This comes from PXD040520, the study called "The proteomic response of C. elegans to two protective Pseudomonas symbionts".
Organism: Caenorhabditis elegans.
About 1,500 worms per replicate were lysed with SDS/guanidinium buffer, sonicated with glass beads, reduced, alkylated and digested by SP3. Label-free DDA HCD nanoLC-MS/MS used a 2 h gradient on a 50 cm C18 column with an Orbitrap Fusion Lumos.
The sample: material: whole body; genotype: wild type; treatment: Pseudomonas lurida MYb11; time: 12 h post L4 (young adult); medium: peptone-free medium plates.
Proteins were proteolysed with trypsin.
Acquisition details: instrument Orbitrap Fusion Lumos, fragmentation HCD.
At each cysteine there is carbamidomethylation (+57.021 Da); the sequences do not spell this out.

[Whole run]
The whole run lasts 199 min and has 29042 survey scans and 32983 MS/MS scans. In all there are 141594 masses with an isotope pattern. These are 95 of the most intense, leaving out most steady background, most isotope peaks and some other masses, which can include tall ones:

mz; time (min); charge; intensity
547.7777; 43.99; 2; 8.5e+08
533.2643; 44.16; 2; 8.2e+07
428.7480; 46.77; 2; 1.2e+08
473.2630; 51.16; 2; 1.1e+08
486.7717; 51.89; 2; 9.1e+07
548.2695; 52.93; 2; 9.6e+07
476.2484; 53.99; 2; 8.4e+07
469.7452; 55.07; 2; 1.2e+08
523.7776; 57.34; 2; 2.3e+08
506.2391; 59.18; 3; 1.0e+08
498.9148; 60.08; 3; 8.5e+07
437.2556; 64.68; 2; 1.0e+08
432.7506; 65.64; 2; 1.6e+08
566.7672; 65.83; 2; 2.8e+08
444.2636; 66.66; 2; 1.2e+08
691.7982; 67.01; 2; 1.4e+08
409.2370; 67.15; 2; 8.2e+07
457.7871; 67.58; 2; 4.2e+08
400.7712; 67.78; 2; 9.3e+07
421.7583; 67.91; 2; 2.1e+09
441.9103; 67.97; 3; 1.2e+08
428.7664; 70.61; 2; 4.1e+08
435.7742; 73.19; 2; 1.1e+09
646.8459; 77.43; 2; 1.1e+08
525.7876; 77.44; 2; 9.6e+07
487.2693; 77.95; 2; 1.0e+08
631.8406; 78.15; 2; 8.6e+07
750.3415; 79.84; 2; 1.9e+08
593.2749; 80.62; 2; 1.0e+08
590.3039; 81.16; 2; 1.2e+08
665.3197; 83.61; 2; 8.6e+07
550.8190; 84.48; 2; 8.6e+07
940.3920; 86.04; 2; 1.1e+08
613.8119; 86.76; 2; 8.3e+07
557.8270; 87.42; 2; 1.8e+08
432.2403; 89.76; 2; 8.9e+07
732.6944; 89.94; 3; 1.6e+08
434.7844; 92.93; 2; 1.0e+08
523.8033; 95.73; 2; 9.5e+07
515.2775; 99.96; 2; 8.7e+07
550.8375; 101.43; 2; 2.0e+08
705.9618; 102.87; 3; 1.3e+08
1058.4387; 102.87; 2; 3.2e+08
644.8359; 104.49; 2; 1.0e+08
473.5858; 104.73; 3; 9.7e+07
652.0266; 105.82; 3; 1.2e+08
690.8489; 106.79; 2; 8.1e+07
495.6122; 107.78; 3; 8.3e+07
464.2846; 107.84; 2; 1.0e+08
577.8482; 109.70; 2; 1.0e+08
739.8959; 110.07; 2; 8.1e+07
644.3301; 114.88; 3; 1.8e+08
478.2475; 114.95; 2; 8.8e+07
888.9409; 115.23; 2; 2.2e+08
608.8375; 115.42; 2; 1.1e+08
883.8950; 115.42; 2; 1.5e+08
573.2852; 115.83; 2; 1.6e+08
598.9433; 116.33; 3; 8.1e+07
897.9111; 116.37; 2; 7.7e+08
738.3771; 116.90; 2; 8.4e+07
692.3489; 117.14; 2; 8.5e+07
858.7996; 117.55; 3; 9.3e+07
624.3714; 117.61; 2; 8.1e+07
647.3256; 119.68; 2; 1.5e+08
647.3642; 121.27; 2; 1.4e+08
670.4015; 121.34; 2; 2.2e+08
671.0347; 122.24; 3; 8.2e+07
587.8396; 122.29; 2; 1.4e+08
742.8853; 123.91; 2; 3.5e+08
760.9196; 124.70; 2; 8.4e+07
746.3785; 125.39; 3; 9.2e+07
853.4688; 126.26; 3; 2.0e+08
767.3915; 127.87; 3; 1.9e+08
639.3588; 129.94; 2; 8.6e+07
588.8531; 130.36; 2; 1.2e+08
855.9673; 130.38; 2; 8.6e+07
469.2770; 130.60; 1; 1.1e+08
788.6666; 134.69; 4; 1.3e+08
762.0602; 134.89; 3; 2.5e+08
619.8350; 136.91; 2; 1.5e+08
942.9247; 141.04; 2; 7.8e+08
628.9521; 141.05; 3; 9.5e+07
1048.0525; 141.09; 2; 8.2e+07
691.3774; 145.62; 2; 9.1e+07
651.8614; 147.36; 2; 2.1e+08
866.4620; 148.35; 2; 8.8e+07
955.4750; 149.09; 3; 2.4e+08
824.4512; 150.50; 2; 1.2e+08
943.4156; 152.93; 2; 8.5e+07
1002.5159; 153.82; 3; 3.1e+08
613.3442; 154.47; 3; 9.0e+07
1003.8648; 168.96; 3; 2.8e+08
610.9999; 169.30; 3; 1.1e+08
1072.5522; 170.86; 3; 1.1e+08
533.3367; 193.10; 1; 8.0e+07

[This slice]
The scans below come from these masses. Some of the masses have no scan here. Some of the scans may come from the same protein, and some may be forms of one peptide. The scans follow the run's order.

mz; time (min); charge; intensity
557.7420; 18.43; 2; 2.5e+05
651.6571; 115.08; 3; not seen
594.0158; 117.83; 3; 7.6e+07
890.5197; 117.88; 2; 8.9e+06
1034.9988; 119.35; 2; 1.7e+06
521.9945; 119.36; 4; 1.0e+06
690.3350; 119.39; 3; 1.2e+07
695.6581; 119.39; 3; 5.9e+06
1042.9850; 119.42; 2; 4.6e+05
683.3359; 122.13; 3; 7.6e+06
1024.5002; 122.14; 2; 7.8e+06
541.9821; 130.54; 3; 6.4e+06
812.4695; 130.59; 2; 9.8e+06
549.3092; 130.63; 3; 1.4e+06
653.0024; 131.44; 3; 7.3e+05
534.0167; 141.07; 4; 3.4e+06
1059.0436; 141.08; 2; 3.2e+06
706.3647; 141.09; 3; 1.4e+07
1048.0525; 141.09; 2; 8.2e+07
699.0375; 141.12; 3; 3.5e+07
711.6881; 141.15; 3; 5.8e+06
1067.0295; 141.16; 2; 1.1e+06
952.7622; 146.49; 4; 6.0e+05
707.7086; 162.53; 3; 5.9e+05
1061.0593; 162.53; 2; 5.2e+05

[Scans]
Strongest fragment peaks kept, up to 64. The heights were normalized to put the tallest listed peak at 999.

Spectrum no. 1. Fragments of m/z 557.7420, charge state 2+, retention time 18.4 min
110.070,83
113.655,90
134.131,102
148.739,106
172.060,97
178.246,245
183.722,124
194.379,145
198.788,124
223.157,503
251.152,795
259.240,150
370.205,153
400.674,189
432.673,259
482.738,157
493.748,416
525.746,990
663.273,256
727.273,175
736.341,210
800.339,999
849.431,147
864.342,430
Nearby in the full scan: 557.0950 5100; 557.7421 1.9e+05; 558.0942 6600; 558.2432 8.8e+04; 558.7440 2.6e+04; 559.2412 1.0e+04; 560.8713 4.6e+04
Ranking:
#1 HLHM(+15.99)EM(+15.99)ER 0.90
From: Large ribosomal subunit protein uL6 (rpl-9, Q95Y90)
Marked peaks: 727.273 is y5, 864.342 is y6, 432.673 is y6^2+, 251.152 is b2, 663.273 is y5-64, 800.339 is y6-64, 400.674 is y6-64^2+, 370.205 is b3-18, 223.157 is a2, 525.746 is precursor-64^2+, 110.070 is immonium H

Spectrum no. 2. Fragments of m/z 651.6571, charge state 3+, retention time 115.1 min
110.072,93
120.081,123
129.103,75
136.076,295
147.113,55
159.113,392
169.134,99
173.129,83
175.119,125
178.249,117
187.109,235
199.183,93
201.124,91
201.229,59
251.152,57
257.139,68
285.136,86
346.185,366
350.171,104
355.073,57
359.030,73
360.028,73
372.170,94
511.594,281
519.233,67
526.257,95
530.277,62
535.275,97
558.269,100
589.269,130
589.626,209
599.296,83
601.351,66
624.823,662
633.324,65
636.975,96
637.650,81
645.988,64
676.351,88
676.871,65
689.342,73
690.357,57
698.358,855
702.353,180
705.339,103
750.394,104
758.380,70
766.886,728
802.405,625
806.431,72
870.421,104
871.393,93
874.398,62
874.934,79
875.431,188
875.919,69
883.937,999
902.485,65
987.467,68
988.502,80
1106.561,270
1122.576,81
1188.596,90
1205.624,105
Ranking: unassigned

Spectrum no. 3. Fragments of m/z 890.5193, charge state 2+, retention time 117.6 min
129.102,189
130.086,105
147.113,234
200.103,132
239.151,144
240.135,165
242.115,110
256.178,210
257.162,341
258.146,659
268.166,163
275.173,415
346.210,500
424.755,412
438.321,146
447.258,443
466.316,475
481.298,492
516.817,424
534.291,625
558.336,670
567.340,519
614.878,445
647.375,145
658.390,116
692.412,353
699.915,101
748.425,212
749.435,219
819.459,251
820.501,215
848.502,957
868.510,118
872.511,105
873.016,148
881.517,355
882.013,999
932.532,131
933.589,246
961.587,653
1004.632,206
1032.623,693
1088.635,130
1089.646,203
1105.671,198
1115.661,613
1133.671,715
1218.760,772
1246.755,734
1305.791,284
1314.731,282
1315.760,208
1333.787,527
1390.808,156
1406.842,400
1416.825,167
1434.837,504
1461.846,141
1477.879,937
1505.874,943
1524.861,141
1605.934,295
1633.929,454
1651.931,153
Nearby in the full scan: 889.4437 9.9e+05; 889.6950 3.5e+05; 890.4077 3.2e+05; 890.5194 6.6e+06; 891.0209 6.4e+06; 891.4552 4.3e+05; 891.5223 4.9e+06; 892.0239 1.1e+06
Ranking:
#1 RVPLPEGVIATISTAQK 0.99
From: Large ribosomal subunit protein uL6 (rpl-9, Q95Y90)
Marked peaks: 147.113 is y1, 275.173 is y2, 346.210 is y3, 447.258 is y4, 534.291 is y5, 647.375 is y6, 748.425 is y7, 819.459 is y8, 1088.635 is y11, 1314.731 is y13, 1524.861 is y15, 256.178 is b2, 466.316 is b4, 692.412 is b6, 749.435 is b7, 848.502 is b8, 424.755 is b8^2+, 961.587 is b9, 481.298 is b9^2+, 1032.623 is b10, 516.817 is b10^2+, 1133.671 is b11, 567.340 is b11^2+, 1246.755 is b12, 1333.787 is b13, 1434.837 is b14, 1505.874 is b15, 1633.929 is b16, 129.102 is y1-18, 130.086 is y1-17, 257.162 is y2-18, 258.146 is y2-17, 1605.934 is y16-18, 239.151 is b2-17, 1115.661 is b11-18, 558.336 is b11-18^2+, 614.878 is b12-18^2+, 658.390 is b13-18^2+, 1416.825 is b14-18, 438.321 is a4, 933.589 is a9, 1004.632 is a10, 1105.671 is a11, 1218.760 is a12, 1305.791 is a13, 1406.842 is a14, 1477.879 is a15, 881.517 is precursor-18^2+, 882.013 is precursor-17^2+, 200.103 is AQ internal

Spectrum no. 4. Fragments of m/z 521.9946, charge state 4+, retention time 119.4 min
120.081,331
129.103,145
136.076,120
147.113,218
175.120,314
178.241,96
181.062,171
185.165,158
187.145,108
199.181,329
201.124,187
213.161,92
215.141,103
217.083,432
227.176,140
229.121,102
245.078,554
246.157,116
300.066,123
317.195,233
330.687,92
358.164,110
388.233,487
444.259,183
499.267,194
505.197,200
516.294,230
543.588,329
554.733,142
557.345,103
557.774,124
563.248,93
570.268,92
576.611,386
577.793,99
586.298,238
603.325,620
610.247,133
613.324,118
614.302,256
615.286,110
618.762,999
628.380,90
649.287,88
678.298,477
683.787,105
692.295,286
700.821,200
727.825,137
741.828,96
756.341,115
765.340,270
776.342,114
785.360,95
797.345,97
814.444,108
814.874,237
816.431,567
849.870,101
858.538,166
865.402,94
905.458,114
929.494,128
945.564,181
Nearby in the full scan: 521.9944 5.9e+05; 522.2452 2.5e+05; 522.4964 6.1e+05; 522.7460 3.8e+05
Ranking:
#1 DEIVVEGNDVQFVSQAAAR and a calcium ion in place of two protons (+37.947 Da), position not fixed by the fragments 0.90
From: Large ribosomal subunit protein uL6 (rpl-9, Q95Y90)
Marked peaks: 175.120 is y1, 246.157 is y2, 317.195 is y3, 388.233 is y4, 516.294 is y5, 603.325 is y6, 615.286 is y11^2+, 700.821 is y13^2+, 765.340 is y14^2+, 814.874 is y15^2+, 245.078 is b2, 358.164 is b3, 499.267 is y5-17, 586.298 is y6-17, 756.341 is y14-18^2+, 217.083 is a2, 120.081 is immonium F

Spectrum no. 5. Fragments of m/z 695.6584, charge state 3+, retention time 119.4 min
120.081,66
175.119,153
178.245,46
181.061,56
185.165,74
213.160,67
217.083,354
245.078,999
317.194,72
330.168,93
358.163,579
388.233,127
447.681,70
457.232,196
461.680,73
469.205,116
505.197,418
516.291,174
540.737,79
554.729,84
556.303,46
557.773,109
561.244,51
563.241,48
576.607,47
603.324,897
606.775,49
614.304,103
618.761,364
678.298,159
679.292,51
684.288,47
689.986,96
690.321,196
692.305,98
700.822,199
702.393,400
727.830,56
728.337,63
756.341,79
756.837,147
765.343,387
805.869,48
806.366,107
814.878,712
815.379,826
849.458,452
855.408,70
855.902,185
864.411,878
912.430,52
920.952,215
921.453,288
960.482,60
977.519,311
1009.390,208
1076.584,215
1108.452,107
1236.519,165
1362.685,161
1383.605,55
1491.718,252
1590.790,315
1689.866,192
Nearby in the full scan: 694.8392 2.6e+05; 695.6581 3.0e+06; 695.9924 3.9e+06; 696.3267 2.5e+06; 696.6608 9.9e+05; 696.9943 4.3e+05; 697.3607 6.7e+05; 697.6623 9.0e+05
Same neutral mass as scan 4, at another charge and at about the same time. A modification may sit on another residue here, which would move the fragments between the two sites. Shared peaks include scan 4's b3, y1, y3, y4, y5, y6, y14^2+ and y15^2+.
Ranking:
#1 DEIVVEGNDVQFVSQAAAR and a potassium ion in place of a proton (+37.956 Da), position not fixed by the fragments 0.90
From: Large ribosomal subunit protein uL6 (rpl-9, Q95Y90)
Marked peaks: 175.119 is y1, 317.194 is y3, 388.233 is y4, 516.291 is y5, 603.324 is y6, 702.393 is y7, 849.458 is y8, 977.519 is y9, 1076.584 is y10, 1362.685 is y13, 765.343 is y14^2+, 814.878 is y15^2+, 864.411 is y16^2+, 576.607 is y16^3+, 920.952 is y17^2+, 614.304 is y17^3+, 245.078 is b2, 358.163 is b3, 457.232 is b4, 556.303 is b5, 1009.390 is b9, 1108.452 is b10, 1236.519 is b11, 1383.605 is b12, 960.482 is y9-17, 756.341 is y14-18^2+, 756.837 is y14-17^2+, 805.869 is y15-18^2+, 806.366 is y15-17^2+, 855.408 is y16-18^2+, 855.902 is y16-17^2+, 912.430 is y17-17^2+, 217.083 is a2, 330.168 is a3, 689.986 is precursor-17^3+, 185.165 is IV-28 internal, 213.160 is IV internal, 120.081 is immonium F, 690.321 is precursor-17^3+ 13C, 815.379 is y15^2+ 13C, 921.453 is y17^2+ 13C

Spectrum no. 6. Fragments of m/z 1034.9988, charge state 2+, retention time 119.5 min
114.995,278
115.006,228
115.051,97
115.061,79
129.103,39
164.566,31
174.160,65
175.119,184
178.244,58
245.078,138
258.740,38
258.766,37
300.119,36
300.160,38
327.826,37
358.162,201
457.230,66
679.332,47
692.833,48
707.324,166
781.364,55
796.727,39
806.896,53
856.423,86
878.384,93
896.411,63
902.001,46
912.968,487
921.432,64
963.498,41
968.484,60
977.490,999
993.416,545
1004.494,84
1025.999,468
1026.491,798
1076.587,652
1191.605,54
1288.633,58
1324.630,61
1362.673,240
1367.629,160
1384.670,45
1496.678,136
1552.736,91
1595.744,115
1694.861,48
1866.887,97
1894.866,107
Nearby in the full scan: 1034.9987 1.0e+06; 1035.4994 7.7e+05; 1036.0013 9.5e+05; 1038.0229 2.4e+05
Relative to scan 4, this peptide measures about 15.97 Da lighter. Shared peaks include that scan's b2, b3 and y1. Moved by the same mass, divided by the ion's charge: scan 4's y15^2+ to 806.896.
Ranking:
#1 DEIVVEGNDVQFVSQAAAR + a sodium ion in place of a proton (+21.982 Da) (site open) 0.90
From: Large ribosomal subunit protein uL6 (rpl-9, Q95Y90)
Marked peaks: 175.119 is y1, 1076.587 is y10, 1191.605 is y11, 1362.673 is y13, 806.896 is y15^2+, 856.423 is y16^2+, 912.968 is y17^2+, 977.490 is y18^2+, 245.078 is b2, 358.162 is b3, 457.230 is b4, 707.324 is b6, 878.384 is b8, 993.416 is b9, 1367.629 is b12, 1894.866 is b18, 1288.633 is y12-17, 1496.678 is y14-17, 1595.744 is y15-17, 968.484 is y18-18^2+, 679.332 is a6, 1866.887 is a18, 1025.999 is precursor-18^2+, 1026.491 is precursor-17^2+

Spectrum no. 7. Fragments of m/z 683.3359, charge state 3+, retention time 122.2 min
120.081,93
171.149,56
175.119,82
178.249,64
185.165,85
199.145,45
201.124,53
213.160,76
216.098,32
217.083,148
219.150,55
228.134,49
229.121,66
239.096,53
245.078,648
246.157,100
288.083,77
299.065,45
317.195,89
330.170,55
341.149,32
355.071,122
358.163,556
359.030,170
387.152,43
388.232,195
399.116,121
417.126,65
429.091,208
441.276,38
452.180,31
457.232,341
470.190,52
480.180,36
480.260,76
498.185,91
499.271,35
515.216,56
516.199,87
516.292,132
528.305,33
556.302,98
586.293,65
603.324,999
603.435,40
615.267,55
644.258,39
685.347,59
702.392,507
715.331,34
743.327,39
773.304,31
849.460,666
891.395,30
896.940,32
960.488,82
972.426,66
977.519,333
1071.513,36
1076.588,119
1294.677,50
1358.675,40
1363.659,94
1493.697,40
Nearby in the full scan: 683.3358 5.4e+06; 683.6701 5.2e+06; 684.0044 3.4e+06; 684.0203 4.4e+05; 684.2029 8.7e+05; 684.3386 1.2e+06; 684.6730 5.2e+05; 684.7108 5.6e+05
Relative to scan 6, this peptide measures about 21.00 Da lighter. Shared peaks include that scan's b2, b3, b4, y1 and y10. Shifted by that mass: that scan's b9 to 972.426.
Ranking:
#1 DEIVVEGN(+0.98)DVQFVSQAAAR 0.95
From: Large ribosomal subunit protein uL6 (rpl-9, Q95Y90)
Marked peaks: 175.119 is y1, 246.157 is y2, 317.195 is y3, 388.232 is y4, 516.292 is y5, 603.324 is y6, 702.392 is y7, 849.460 is y8, 977.519 is y9, 1076.588 is y10, 1363.659 is y13, 245.078 is b2, 358.163 is b3, 457.232 is b4, 556.302 is b5, 685.347 is b6, 972.426 is b9, 586.293 is y6-17, 960.488 is y9-17, 480.260 is y9-18^2+, 217.083 is a2, 330.170 is a3, 528.305 is a5, 171.149 is VV-28 internal, 185.165 is IV-28 internal, 199.145 is VV internal, 201.124 is VE-28 internal, 213.160 is IV internal, 216.098 is SQ internal, 228.134 is VQ internal, 229.121 is VE internal, 288.083 is GN(+0.98)D internal, 387.152 is GN(+0.98)DV internal, 417.126 is EGN(+0.98)D internal, 441.276 is EIVV internal, 120.081 is immonium F

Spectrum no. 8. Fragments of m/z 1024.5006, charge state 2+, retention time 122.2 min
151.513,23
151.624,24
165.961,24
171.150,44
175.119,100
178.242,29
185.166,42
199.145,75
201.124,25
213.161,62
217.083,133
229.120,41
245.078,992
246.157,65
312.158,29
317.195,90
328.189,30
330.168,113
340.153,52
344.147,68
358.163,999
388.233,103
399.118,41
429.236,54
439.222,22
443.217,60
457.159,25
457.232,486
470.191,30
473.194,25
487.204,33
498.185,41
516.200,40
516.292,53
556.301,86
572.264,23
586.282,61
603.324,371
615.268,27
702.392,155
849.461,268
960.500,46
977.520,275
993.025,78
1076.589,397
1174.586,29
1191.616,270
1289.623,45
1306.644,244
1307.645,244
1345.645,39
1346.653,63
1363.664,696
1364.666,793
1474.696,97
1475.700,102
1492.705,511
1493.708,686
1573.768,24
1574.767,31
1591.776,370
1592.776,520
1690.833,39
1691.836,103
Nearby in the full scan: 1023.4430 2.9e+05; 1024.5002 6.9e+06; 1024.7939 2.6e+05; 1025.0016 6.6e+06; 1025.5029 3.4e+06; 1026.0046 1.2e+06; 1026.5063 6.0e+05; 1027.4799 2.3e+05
The same neutral mass as scan 7, in a different charge state and at about the same time. Recurring here: that scan's y4, y5, y6, y7, y8, y9, y10 and y13.
Ranking:
#1 DEIVVEGN(+0.98)DVQFVSQAAAR 0.99
From: Large ribosomal subunit protein uL6 (rpl-9, Q95Y90)
Marked peaks: 175.119 is y1, 246.157 is y2, 317.195 is y3, 388.233 is y4, 516.292 is y5, 603.324 is y6, 702.392 is y7, 849.461 is y8, 977.520 is y9, 1076.589 is y10, 1191.616 is y11, 1306.644 is y12, 1363.664 is y13, 1492.705 is y14, 1591.776 is y15, 1690.833 is y16, 245.078 is b2, 358.163 is b3, 457.232 is b4, 556.301 is b5, 960.500 is y9-17, 1174.586 is y11-17, 1289.623 is y12-17, 1345.645 is y13-18, 1474.696 is y14-18, 1573.768 is y15-18, 340.153 is b3-18, 439.222 is b4-18, 217.083 is a2, 330.168 is a3, 429.236 is a4, 171.150 is VV-28 internal, 185.166 is IV-28 internal, 199.145 is VV internal, 201.124 is VE-28 internal, 213.161 is IV internal, 229.120 is VE internal, 328.189 is VVE internal, 1307.645 is y12 13C, 1346.653 is y13-18 13C, 1364.666 is y13 13C, 1475.700 is y14-18 13C, 1493.708 is y14 13C, 1574.767 is y15-18 13C, 1592.776 is y15 13C

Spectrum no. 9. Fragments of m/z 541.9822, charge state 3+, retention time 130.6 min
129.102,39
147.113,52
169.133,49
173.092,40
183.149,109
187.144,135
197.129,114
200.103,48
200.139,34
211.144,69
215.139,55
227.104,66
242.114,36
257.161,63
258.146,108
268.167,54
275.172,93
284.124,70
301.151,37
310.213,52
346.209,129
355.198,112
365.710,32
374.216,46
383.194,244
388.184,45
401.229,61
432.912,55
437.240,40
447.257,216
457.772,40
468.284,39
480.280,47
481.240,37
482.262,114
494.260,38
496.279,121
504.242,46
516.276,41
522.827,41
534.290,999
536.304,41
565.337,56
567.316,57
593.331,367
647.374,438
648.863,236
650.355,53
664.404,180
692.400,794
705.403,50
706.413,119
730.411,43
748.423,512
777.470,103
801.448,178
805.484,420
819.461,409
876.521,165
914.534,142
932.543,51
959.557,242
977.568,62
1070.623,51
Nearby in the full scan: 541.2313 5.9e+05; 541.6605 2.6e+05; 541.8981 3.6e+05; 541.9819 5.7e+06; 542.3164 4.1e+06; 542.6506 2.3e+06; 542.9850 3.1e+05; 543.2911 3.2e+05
Against scan 3, this peptide measures about 156.10 Da lighter. Recurring here: scan 3's y1, y2, y3, y4, y5, y6, y7 and y8. Shifted by that mass: scan 3's b4 to 310.213 (b3 here), b7 to 593.331 (b6 here), b8 to 692.400 (b7 here), b9 to 805.484 (b8 here), b10 to 876.521 (b9 here).
Ranking:
#1 VPLPEGVIATISTAQK 0.99
From: Large ribosomal subunit protein uL6 (rpl-9, Q95Y90)
Marked peaks: 147.113 is y1, 275.172 is y2, 346.209 is y3, 447.257 is y4, 534.290 is y5, 647.374 is y6, 748.423 is y7, 819.461 is y8, 932.543 is y9, 197.129 is b2, 310.213 is b3, 593.331 is b6, 692.400 is b7, 805.484 is b8, 876.521 is b9, 977.568 is b10, 129.102 is y1-18, 257.161 is y2-18, 258.146 is y2-17, 516.276 is y5-18, 730.411 is y7-18, 365.710 is y7-18^2+, 801.448 is y8-18, 401.229 is y8-18^2+, 914.534 is y9-18, 457.772 is y9-18^2+, 1070.623 is y11-18, 648.863 is y13-18^2+, 705.403 is y14-18^2+, 959.557 is b10-18, 169.133 is a2, 565.337 is a6, 664.404 is a7, 173.092 is AT internal, 183.149 is PL-28 internal, 187.144 is TI-28 internal, 200.103 is AQ internal, 211.144 is PL internal, 215.139 is TI internal, 227.104 is PE internal, 284.124 is PEG internal, 301.151 is TAQ internal, 383.194 is PEGV internal, 388.184 is STAQ internal, 437.240 is PLPE internal, 494.260 is PLPEG internal, 496.279 is PEGVI internal, 567.316 is PEGVIA internal

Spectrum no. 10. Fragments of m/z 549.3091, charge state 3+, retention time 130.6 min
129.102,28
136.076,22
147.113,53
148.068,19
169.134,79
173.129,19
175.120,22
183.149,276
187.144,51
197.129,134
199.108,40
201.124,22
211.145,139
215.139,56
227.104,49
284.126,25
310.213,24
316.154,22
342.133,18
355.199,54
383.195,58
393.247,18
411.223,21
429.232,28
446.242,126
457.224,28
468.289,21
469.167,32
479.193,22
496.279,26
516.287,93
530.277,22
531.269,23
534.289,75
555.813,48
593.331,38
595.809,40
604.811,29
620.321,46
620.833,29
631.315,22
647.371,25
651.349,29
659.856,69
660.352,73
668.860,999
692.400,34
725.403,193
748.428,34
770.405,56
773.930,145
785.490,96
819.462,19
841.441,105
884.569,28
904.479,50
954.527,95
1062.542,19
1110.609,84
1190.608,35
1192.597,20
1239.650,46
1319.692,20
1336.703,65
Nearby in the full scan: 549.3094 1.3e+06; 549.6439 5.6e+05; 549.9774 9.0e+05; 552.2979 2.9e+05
Ranking: unidentified

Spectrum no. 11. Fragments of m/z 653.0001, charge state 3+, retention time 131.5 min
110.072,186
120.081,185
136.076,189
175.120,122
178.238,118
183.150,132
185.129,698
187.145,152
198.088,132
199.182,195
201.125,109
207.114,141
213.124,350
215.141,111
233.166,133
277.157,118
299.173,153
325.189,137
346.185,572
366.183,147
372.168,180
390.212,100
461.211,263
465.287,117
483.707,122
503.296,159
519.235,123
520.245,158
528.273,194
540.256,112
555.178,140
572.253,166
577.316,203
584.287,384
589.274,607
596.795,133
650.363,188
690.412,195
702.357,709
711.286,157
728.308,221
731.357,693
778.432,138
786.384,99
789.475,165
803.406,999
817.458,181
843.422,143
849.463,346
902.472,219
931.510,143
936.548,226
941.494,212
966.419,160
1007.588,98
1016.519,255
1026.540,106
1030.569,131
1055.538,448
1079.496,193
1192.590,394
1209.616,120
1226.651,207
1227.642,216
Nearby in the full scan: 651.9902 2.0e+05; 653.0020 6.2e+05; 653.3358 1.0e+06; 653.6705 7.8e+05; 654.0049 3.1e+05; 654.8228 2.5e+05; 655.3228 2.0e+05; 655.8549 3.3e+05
Ranking:
#1 (+26.02)-SVYAHFPINVTLQDGNR 0.75
From: Large ribosomal subunit protein uL6 (rpl-9, Q95Y90), if the peptide is right
Marked peaks: 175.120 is y1, 346.185 is y3, 461.211 is y4, 589.274 is y5, 702.357 is y6, 803.406 is y7, 902.472 is y8, 1016.519 is y9, 1226.651 is y11, 213.124 is b2, 584.287 is b5, 731.357 is b6, 366.183 is b6^2+, 941.494 is b8, 1055.538 is b9, 528.273 is b9^2+, 786.384 is y7-17, 185.129 is a2, 187.145 is TL-28 internal, 201.125 is VT internal, 215.141 is TL internal, 325.189 is PIN internal, 372.168 is YAH internal, 519.235 is YAHF internal, 110.072 is immonium H, 120.081 is immonium F, 136.076 is immonium Y

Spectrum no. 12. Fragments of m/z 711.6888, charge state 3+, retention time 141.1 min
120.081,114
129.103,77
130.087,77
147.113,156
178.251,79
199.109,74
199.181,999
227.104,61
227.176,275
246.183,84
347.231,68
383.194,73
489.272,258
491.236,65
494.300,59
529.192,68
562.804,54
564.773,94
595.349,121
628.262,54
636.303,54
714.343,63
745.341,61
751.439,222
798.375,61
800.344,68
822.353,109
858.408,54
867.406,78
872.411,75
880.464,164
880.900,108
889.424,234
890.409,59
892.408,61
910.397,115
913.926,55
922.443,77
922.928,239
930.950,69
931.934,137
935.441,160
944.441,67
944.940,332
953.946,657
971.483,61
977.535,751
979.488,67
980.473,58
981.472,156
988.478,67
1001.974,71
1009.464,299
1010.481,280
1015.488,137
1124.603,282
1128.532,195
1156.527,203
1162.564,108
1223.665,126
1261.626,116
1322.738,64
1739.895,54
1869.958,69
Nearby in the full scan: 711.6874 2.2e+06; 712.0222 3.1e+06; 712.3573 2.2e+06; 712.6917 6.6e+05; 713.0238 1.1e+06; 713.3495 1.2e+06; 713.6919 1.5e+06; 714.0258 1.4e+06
Ranking:
#1 LIESNDTVVFPEGVTFTVK with a potassium ion in place of a proton (+37.956 Da) (unlocalised) 0.90
From: Large ribosomal subunit protein uL6 (rpl-9, Q95Y90)
Marked peaks: 147.113 is y1, 246.183 is y2, 347.231 is y3, 494.300 is y4, 595.349 is y5, 751.439 is y7, 977.535 is y9, 489.272 is y9^2+, 1124.603 is y10, 562.804 is y10^2+, 1223.665 is y11, 1322.738 is y12, 889.424 is y16^2+, 953.946 is y17^2+, 636.303 is y17^3+, 1010.481 is y18^2+, 227.176 is b2, 910.397 is b8, 1009.464 is b9, 1156.527 is b10, 129.103 is y1-18, 130.087 is y1-17, 944.940 is y17-18^2+, 1001.974 is y18-17^2+, 199.181 is a2, 981.472 is a9, 1128.532 is a10, 199.109 is PE-28 internal, 227.104 is PE internal, 383.194 is PEGV internal, 120.081 is immonium F

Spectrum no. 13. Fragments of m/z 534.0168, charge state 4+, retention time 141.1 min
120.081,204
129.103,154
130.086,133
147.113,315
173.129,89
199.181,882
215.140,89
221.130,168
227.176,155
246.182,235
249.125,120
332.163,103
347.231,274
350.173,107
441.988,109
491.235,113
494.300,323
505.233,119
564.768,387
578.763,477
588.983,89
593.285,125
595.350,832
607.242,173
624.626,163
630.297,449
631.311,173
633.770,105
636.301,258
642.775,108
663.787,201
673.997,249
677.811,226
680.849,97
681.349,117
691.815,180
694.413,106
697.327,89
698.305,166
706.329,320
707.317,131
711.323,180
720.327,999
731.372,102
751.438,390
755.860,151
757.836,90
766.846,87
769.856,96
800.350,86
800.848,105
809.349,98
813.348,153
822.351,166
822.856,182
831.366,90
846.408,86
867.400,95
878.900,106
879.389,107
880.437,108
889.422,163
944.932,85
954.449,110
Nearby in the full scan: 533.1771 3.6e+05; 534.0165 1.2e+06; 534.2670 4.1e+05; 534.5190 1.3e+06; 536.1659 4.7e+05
Same neutral mass as scan 12, in a different charge state and at about the same time. A modification may sit on another residue here, which would move the fragments between the two sites. The peaks in common include that scan's b2, y1, y2, y3, y4, y5, y7 and y16^2+.
Ranking:
#1 LIESNDTVVFPEGVTFTVK, carrying a calcium ion in place of two protons (+37.947 Da) at an undetermined site 0.90
From: Large ribosomal subunit protein uL6 (rpl-9, Q95Y90)
Marked peaks: 147.113 is y1, 246.182 is y2, 347.231 is y3, 494.300 is y4, 595.350 is y5, 694.413 is y6, 751.438 is y7, 631.311 is y11^2+, 680.849 is y12^2+, 731.372 is y13^2+, 889.422 is y16^2+, 227.176 is b2, 129.103 is y1-18, 130.086 is y1-17, 944.932 is y17-18^2+, 199.181 is a2, 332.163 is TFT-18 internal, 350.173 is TFT internal, 120.081 is immonium F, 681.349 is y12^2+ 13C

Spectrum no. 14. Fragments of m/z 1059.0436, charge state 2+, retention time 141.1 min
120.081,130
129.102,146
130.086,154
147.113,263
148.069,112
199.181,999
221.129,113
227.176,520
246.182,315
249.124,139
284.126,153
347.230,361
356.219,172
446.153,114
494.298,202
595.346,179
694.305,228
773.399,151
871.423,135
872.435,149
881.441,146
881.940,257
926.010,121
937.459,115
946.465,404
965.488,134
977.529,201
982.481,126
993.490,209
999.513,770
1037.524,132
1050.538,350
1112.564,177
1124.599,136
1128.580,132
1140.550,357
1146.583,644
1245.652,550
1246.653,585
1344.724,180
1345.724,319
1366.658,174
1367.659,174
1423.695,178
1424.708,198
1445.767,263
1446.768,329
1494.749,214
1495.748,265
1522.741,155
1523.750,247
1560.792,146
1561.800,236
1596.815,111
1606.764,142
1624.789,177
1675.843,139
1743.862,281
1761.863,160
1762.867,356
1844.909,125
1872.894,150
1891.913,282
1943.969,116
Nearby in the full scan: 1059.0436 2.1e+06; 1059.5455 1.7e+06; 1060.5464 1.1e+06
Compared with scan 13, this peptide measures about 15.97 Da lighter. Recurring here: scan 13's b2, y1, y2, y3, y4 and y5. Moved by the same mass, divided by the ion's charge: scan 13's y16^2+ to 881.441.
Ranking:
#1 LIESNDTVVFPEGVTFTVK plus a sodium ion in place of a proton (+21.982 Da), site not determined 0.90
From: Large ribosomal subunit protein uL6 (rpl-9, Q95Y90)
Marked peaks: 147.113 is y1, 246.182 is y2, 347.230 is y3, 494.298 is y4, 595.346 is y5, 999.513 is y9, 1146.583 is y10, 1245.652 is y11, 1344.724 is y12, 1445.767 is y13, 1560.792 is y14, 1761.863 is y16, 881.441 is y16^2+, 227.176 is b2, 356.219 is b3, 872.435 is b8, 1366.658 is b12, 1522.741 is b14, 129.102 is y1-18, 130.086 is y1-17, 982.481 is y9-17, 1128.580 is y10-18, 1743.862 is y16-18, 1872.894 is y17-18, 993.490 is y18-18^2+, 1606.764 is b15-17, 199.181 is a2, 1494.749 is a14, 1050.538 is precursor-17^2+, 221.129 is TF-28 internal, 249.124 is TF internal, 446.153 is ESND internal, 120.081 is immonium F, 881.940 is y16^2+ 13C, 1246.653 is y11 13C, 1367.659 is b12 13C, 1446.768 is y13 13C, 1495.748 is a14 13C, 1523.750 is b14 13C, 1561.800 is y14 13C

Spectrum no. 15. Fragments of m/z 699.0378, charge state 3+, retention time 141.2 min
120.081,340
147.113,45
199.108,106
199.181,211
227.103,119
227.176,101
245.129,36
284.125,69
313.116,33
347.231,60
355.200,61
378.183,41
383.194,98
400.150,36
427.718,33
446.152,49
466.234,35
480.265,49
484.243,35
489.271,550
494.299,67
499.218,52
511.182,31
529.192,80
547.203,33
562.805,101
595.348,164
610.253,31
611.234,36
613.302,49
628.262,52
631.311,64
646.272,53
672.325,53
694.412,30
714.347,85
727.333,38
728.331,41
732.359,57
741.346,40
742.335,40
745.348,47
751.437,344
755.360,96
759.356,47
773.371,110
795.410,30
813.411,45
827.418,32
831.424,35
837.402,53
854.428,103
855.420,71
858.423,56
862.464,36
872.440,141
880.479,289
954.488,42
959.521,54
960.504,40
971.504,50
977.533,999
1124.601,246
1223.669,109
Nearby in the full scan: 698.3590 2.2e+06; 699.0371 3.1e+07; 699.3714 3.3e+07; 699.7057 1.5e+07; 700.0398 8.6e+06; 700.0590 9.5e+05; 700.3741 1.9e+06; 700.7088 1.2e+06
Relative to scan 14, this peptide measures about 21.98 Da lighter. The peaks in common include that scan's b2, b8, y1, y3, y4 and y5. Shifted by that mass: scan 14's y9 to 977.533, y10 to 1124.601, y11 to 1223.669.
Ranking:
#1 LIESNDTVVFPEGVTFTVK 0.99
From: Large ribosomal subunit protein uL6 (rpl-9, Q95Y90)
Marked peaks: 147.113 is y1, 347.231 is y3, 494.299 is y4, 595.348 is y5, 694.412 is y6, 751.437 is y7, 880.479 is y8, 977.533 is y9, 489.271 is y9^2+, 1124.601 is y10, 562.805 is y10^2+, 1223.669 is y11, 227.176 is b2, 672.325 is b6, 773.371 is b7, 872.440 is b8, 971.504 is b9, 862.464 is y8-18, 959.521 is y9-18, 960.504 is y9-17, 480.265 is y9-18^2+, 755.360 is b7-18, 854.428 is b8-18, 954.488 is b9-17, 199.181 is a2, 199.108 is PE-28 internal, 227.103 is PE internal, 245.129 is FP internal, 284.125 is PEG internal, 383.194 is PEGV internal, 446.152 is ESND internal, 484.243 is PEGVT internal, 631.311 is PEGVTF internal, 120.081 is immonium F

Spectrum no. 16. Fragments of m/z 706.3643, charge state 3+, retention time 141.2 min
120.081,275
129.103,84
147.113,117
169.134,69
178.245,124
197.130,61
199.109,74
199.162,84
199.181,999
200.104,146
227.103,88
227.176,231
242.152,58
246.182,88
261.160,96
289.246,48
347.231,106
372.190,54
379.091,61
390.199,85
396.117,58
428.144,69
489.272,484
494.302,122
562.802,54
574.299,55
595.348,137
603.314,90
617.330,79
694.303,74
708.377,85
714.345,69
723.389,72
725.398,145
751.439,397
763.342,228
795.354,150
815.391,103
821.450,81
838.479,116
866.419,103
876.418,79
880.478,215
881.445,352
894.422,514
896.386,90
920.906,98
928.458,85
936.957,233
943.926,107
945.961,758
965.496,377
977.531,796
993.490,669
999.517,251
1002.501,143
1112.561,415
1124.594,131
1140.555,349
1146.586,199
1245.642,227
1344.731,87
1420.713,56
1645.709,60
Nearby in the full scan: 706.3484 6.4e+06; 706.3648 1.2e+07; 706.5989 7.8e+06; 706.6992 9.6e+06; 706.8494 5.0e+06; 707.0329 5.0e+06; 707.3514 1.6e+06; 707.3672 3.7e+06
The same neutral mass as scan 14, in a different charge state and at about the same time. A modification may sit on another residue here, which would move the fragments between the two sites. Shared peaks include that scan's b2, y1, y2, y3, y4, y5 and y16^2+.
Ranking:
#1 LIESNDTVVFPEGVTFTVK, carrying a sodium ion in place of a proton (+21.982 Da) at an undetermined site 0.90
From: Large ribosomal subunit protein uL6 (rpl-9, Q95Y90)
Marked peaks: 147.113 is y1, 246.182 is y2, 347.231 is y3, 494.302 is y4, 595.348 is y5, 751.439 is y7, 880.478 is y8, 977.531 is y9, 489.272 is y9^2+, 1124.594 is y10, 562.802 is y10^2+, 881.445 is y16^2+, 945.961 is y17^2+, 1002.501 is y18^2+, 227.176 is b2, 694.303 is b6, 795.354 is b7, 894.422 is b8, 993.490 is b9, 1140.555 is b10, 129.103 is y1-18, 936.957 is y17-18^2+, 876.418 is b8-18, 199.181 is a2, 965.496 is a9, 1112.561 is a10, 199.109 is PE-28 internal, 227.103 is PE internal, 120.081 is immonium F

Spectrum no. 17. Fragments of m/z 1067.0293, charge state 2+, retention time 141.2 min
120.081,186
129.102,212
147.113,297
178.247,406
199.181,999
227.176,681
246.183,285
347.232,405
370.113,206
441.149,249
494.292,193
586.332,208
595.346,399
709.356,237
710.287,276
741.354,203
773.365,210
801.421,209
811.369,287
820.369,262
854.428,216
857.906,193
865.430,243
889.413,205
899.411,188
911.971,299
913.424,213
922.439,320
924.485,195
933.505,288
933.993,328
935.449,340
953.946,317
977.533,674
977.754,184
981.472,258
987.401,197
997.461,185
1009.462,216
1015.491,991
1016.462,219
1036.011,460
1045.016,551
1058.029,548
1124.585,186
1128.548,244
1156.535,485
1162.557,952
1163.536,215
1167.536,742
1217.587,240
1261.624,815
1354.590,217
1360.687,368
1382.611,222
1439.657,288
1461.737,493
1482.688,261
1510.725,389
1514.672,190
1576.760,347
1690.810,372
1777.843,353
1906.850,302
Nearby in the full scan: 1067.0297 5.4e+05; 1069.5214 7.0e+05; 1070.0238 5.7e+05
Ranking: no confident match

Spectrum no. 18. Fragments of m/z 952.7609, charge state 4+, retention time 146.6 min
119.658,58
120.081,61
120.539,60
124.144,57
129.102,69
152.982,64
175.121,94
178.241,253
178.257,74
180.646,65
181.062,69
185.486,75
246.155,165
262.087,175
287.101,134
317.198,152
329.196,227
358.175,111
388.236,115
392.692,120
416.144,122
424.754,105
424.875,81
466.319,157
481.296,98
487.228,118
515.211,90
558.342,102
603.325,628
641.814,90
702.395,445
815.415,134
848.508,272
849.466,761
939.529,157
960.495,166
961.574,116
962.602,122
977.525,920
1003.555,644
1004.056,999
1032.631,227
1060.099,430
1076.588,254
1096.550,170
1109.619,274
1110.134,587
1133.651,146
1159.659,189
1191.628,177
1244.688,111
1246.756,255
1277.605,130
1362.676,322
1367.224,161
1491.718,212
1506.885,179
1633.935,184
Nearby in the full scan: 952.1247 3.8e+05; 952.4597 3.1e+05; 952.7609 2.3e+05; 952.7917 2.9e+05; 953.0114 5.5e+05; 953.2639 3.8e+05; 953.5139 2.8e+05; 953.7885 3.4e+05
Against scan 3, this peptide measures about 2027.99 Da heavier. The peaks in common include scan 3's b8, b8^2+, b9, b9^2+, b10, b11, b12 and b16.
Ranking:
#1 RVPLPEGVIATISTAQKDEIVVEGNDVQFVSQAAAR 0.99
From: Large ribosomal subunit protein uL6 (rpl-9, Q95Y90)
Marked peaks: 175.121 is y1, 246.155 is y2, 317.198 is y3, 388.236 is y4, 603.325 is y6, 702.395 is y7, 849.466 is y8, 977.525 is y9, 1076.588 is y10, 1191.628 is y11, 1362.676 is y13, 1491.718 is y14, 466.319 is b4, 848.508 is b8, 424.754 is b8^2+, 961.574 is b9, 481.296 is b9^2+, 1032.631 is b10, 1133.651 is b11, 1246.756 is b12, 1633.935 is b16, 1003.555 is b19^2+, 1060.099 is b20^2+, 1109.619 is b21^2+, 960.495 is y9-17, 558.342 is b11-18^2+, 287.101 is GND internal, 358.175 is SQAA internal, 416.144 is EGND internal, 120.081 is immonium F, 1004.056 is b19^2+ 13C

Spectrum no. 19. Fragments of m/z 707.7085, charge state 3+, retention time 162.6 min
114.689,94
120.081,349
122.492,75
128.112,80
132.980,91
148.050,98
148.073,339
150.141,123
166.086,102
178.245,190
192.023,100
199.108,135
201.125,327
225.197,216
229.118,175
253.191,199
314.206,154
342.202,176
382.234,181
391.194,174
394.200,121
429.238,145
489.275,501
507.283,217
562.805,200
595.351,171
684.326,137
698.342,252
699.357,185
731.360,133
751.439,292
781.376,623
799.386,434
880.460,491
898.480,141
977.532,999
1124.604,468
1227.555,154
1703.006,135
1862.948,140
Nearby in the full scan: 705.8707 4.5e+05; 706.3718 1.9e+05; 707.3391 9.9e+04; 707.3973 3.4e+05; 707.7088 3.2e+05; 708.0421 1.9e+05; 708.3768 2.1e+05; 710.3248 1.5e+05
Relative to scan 15, this peptide measures about 26.01 Da heavier. Recurring here: that scan's y5, y7, y9, y9^2+, y10 and y10^2+. Shifted by that mass: scan 15's b2 to 253.191, b6 to 698.342, b7 to 799.386.
Ranking:
#1 (+26.02)-LIESNDTVVFPEGVTFTVK 0.90
From: Large ribosomal subunit protein uL6 (rpl-9, Q95Y90)
Marked peaks: 595.351 is y5, 751.439 is y7, 977.532 is y9, 489.275 is y9^2+, 1124.604 is y10, 562.805 is y10^2+, 253.191 is b2, 382.234 is b3, 698.342 is b6, 799.386 is b7, 781.376 is b7-18, 225.197 is a2, 201.125 is TV internal, 120.081 is immonium F

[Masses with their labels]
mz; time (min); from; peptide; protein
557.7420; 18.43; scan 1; HLHM(+15.99)EM(+15.99)ER; rpl-9
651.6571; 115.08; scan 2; unknown; -
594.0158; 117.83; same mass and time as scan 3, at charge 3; RVPLPEGVIATISTAQK; rpl-9
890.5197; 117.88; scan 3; RVPLPEGVIATISTAQK; rpl-9
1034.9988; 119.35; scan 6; DEIVVEGNDVQFVSQAAAR + a sodium ion in place of a proton (+21.982 Da) (site open); rpl-9
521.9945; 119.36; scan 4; DEIVVEGNDVQFVSQAAAR + a calcium ion in place of two protons (+37.947 Da) (site open); rpl-9
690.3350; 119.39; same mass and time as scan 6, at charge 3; DEIVVEGNDVQFVSQAAAR plus a sodium ion in place of a proton (+21.982 Da), site not determined; rpl-9
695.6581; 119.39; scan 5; DEIVVEGNDVQFVSQAAAR with a potassium ion in place of a proton (+37.956 Da); the site is not settled; rpl-9
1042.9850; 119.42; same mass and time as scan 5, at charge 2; DEIVVEGNDVQFVSQAAAR plus a potassium ion in place of a proton (+37.956 Da), site not determined; rpl-9
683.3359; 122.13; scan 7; DEIVVEGN(+0.98)DVQFVSQAAAR; rpl-9
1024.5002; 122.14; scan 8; DEIVVEGN(+0.98)DVQFVSQAAAR; rpl-9
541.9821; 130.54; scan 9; VPLPEGVIATISTAQK; rpl-9
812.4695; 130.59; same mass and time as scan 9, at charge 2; VPLPEGVIATISTAQK; rpl-9
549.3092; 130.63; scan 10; unknown; -
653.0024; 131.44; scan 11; (+26.02)-SVYAHFPINVTLQDGNR (uncertain); rpl-9, if the peptide is right
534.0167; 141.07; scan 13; LIESNDTVVFPEGVTFTVK plus a calcium ion in place of two protons (+37.947 Da), site not determined; rpl-9
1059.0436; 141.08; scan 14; LIESNDTVVFPEGVTFTVK, carrying a sodium ion in place of a proton (+21.982 Da) at an undetermined site; rpl-9
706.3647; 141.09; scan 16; LIESNDTVVFPEGVTFTVK, carrying a sodium ion in place of a proton (+21.982 Da) at an undetermined site; rpl-9
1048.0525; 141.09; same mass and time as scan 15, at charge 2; LIESNDTVVFPEGVTFTVK; rpl-9
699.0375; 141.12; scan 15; LIESNDTVVFPEGVTFTVK; rpl-9
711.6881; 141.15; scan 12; LIESNDTVVFPEGVTFTVK + a potassium ion in place of a proton (+37.956 Da) (site open); rpl-9
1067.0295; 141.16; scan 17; unknown; -
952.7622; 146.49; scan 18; RVPLPEGVIATISTAQKDEIVVEGNDVQFVSQAAAR; rpl-9
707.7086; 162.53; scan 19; (+26.02)-LIESNDTVVFPEGVTFTVK; rpl-9
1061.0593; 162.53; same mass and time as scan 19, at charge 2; (+26.02)-LIESNDTVVFPEGVTFTVK; rpl-9

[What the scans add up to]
- Scans 1, 3, 4, 5, 6, 7, 8, 9, 12, 13, 14, 15, 16, 18 and 19: 6 peptides of Large ribosomal subunit protein uL6 (rpl-9, Q95Y90). These scans cover residues 3-21, 40-47 and 123-158 of its 189 residues. Scan 11 may belong here too.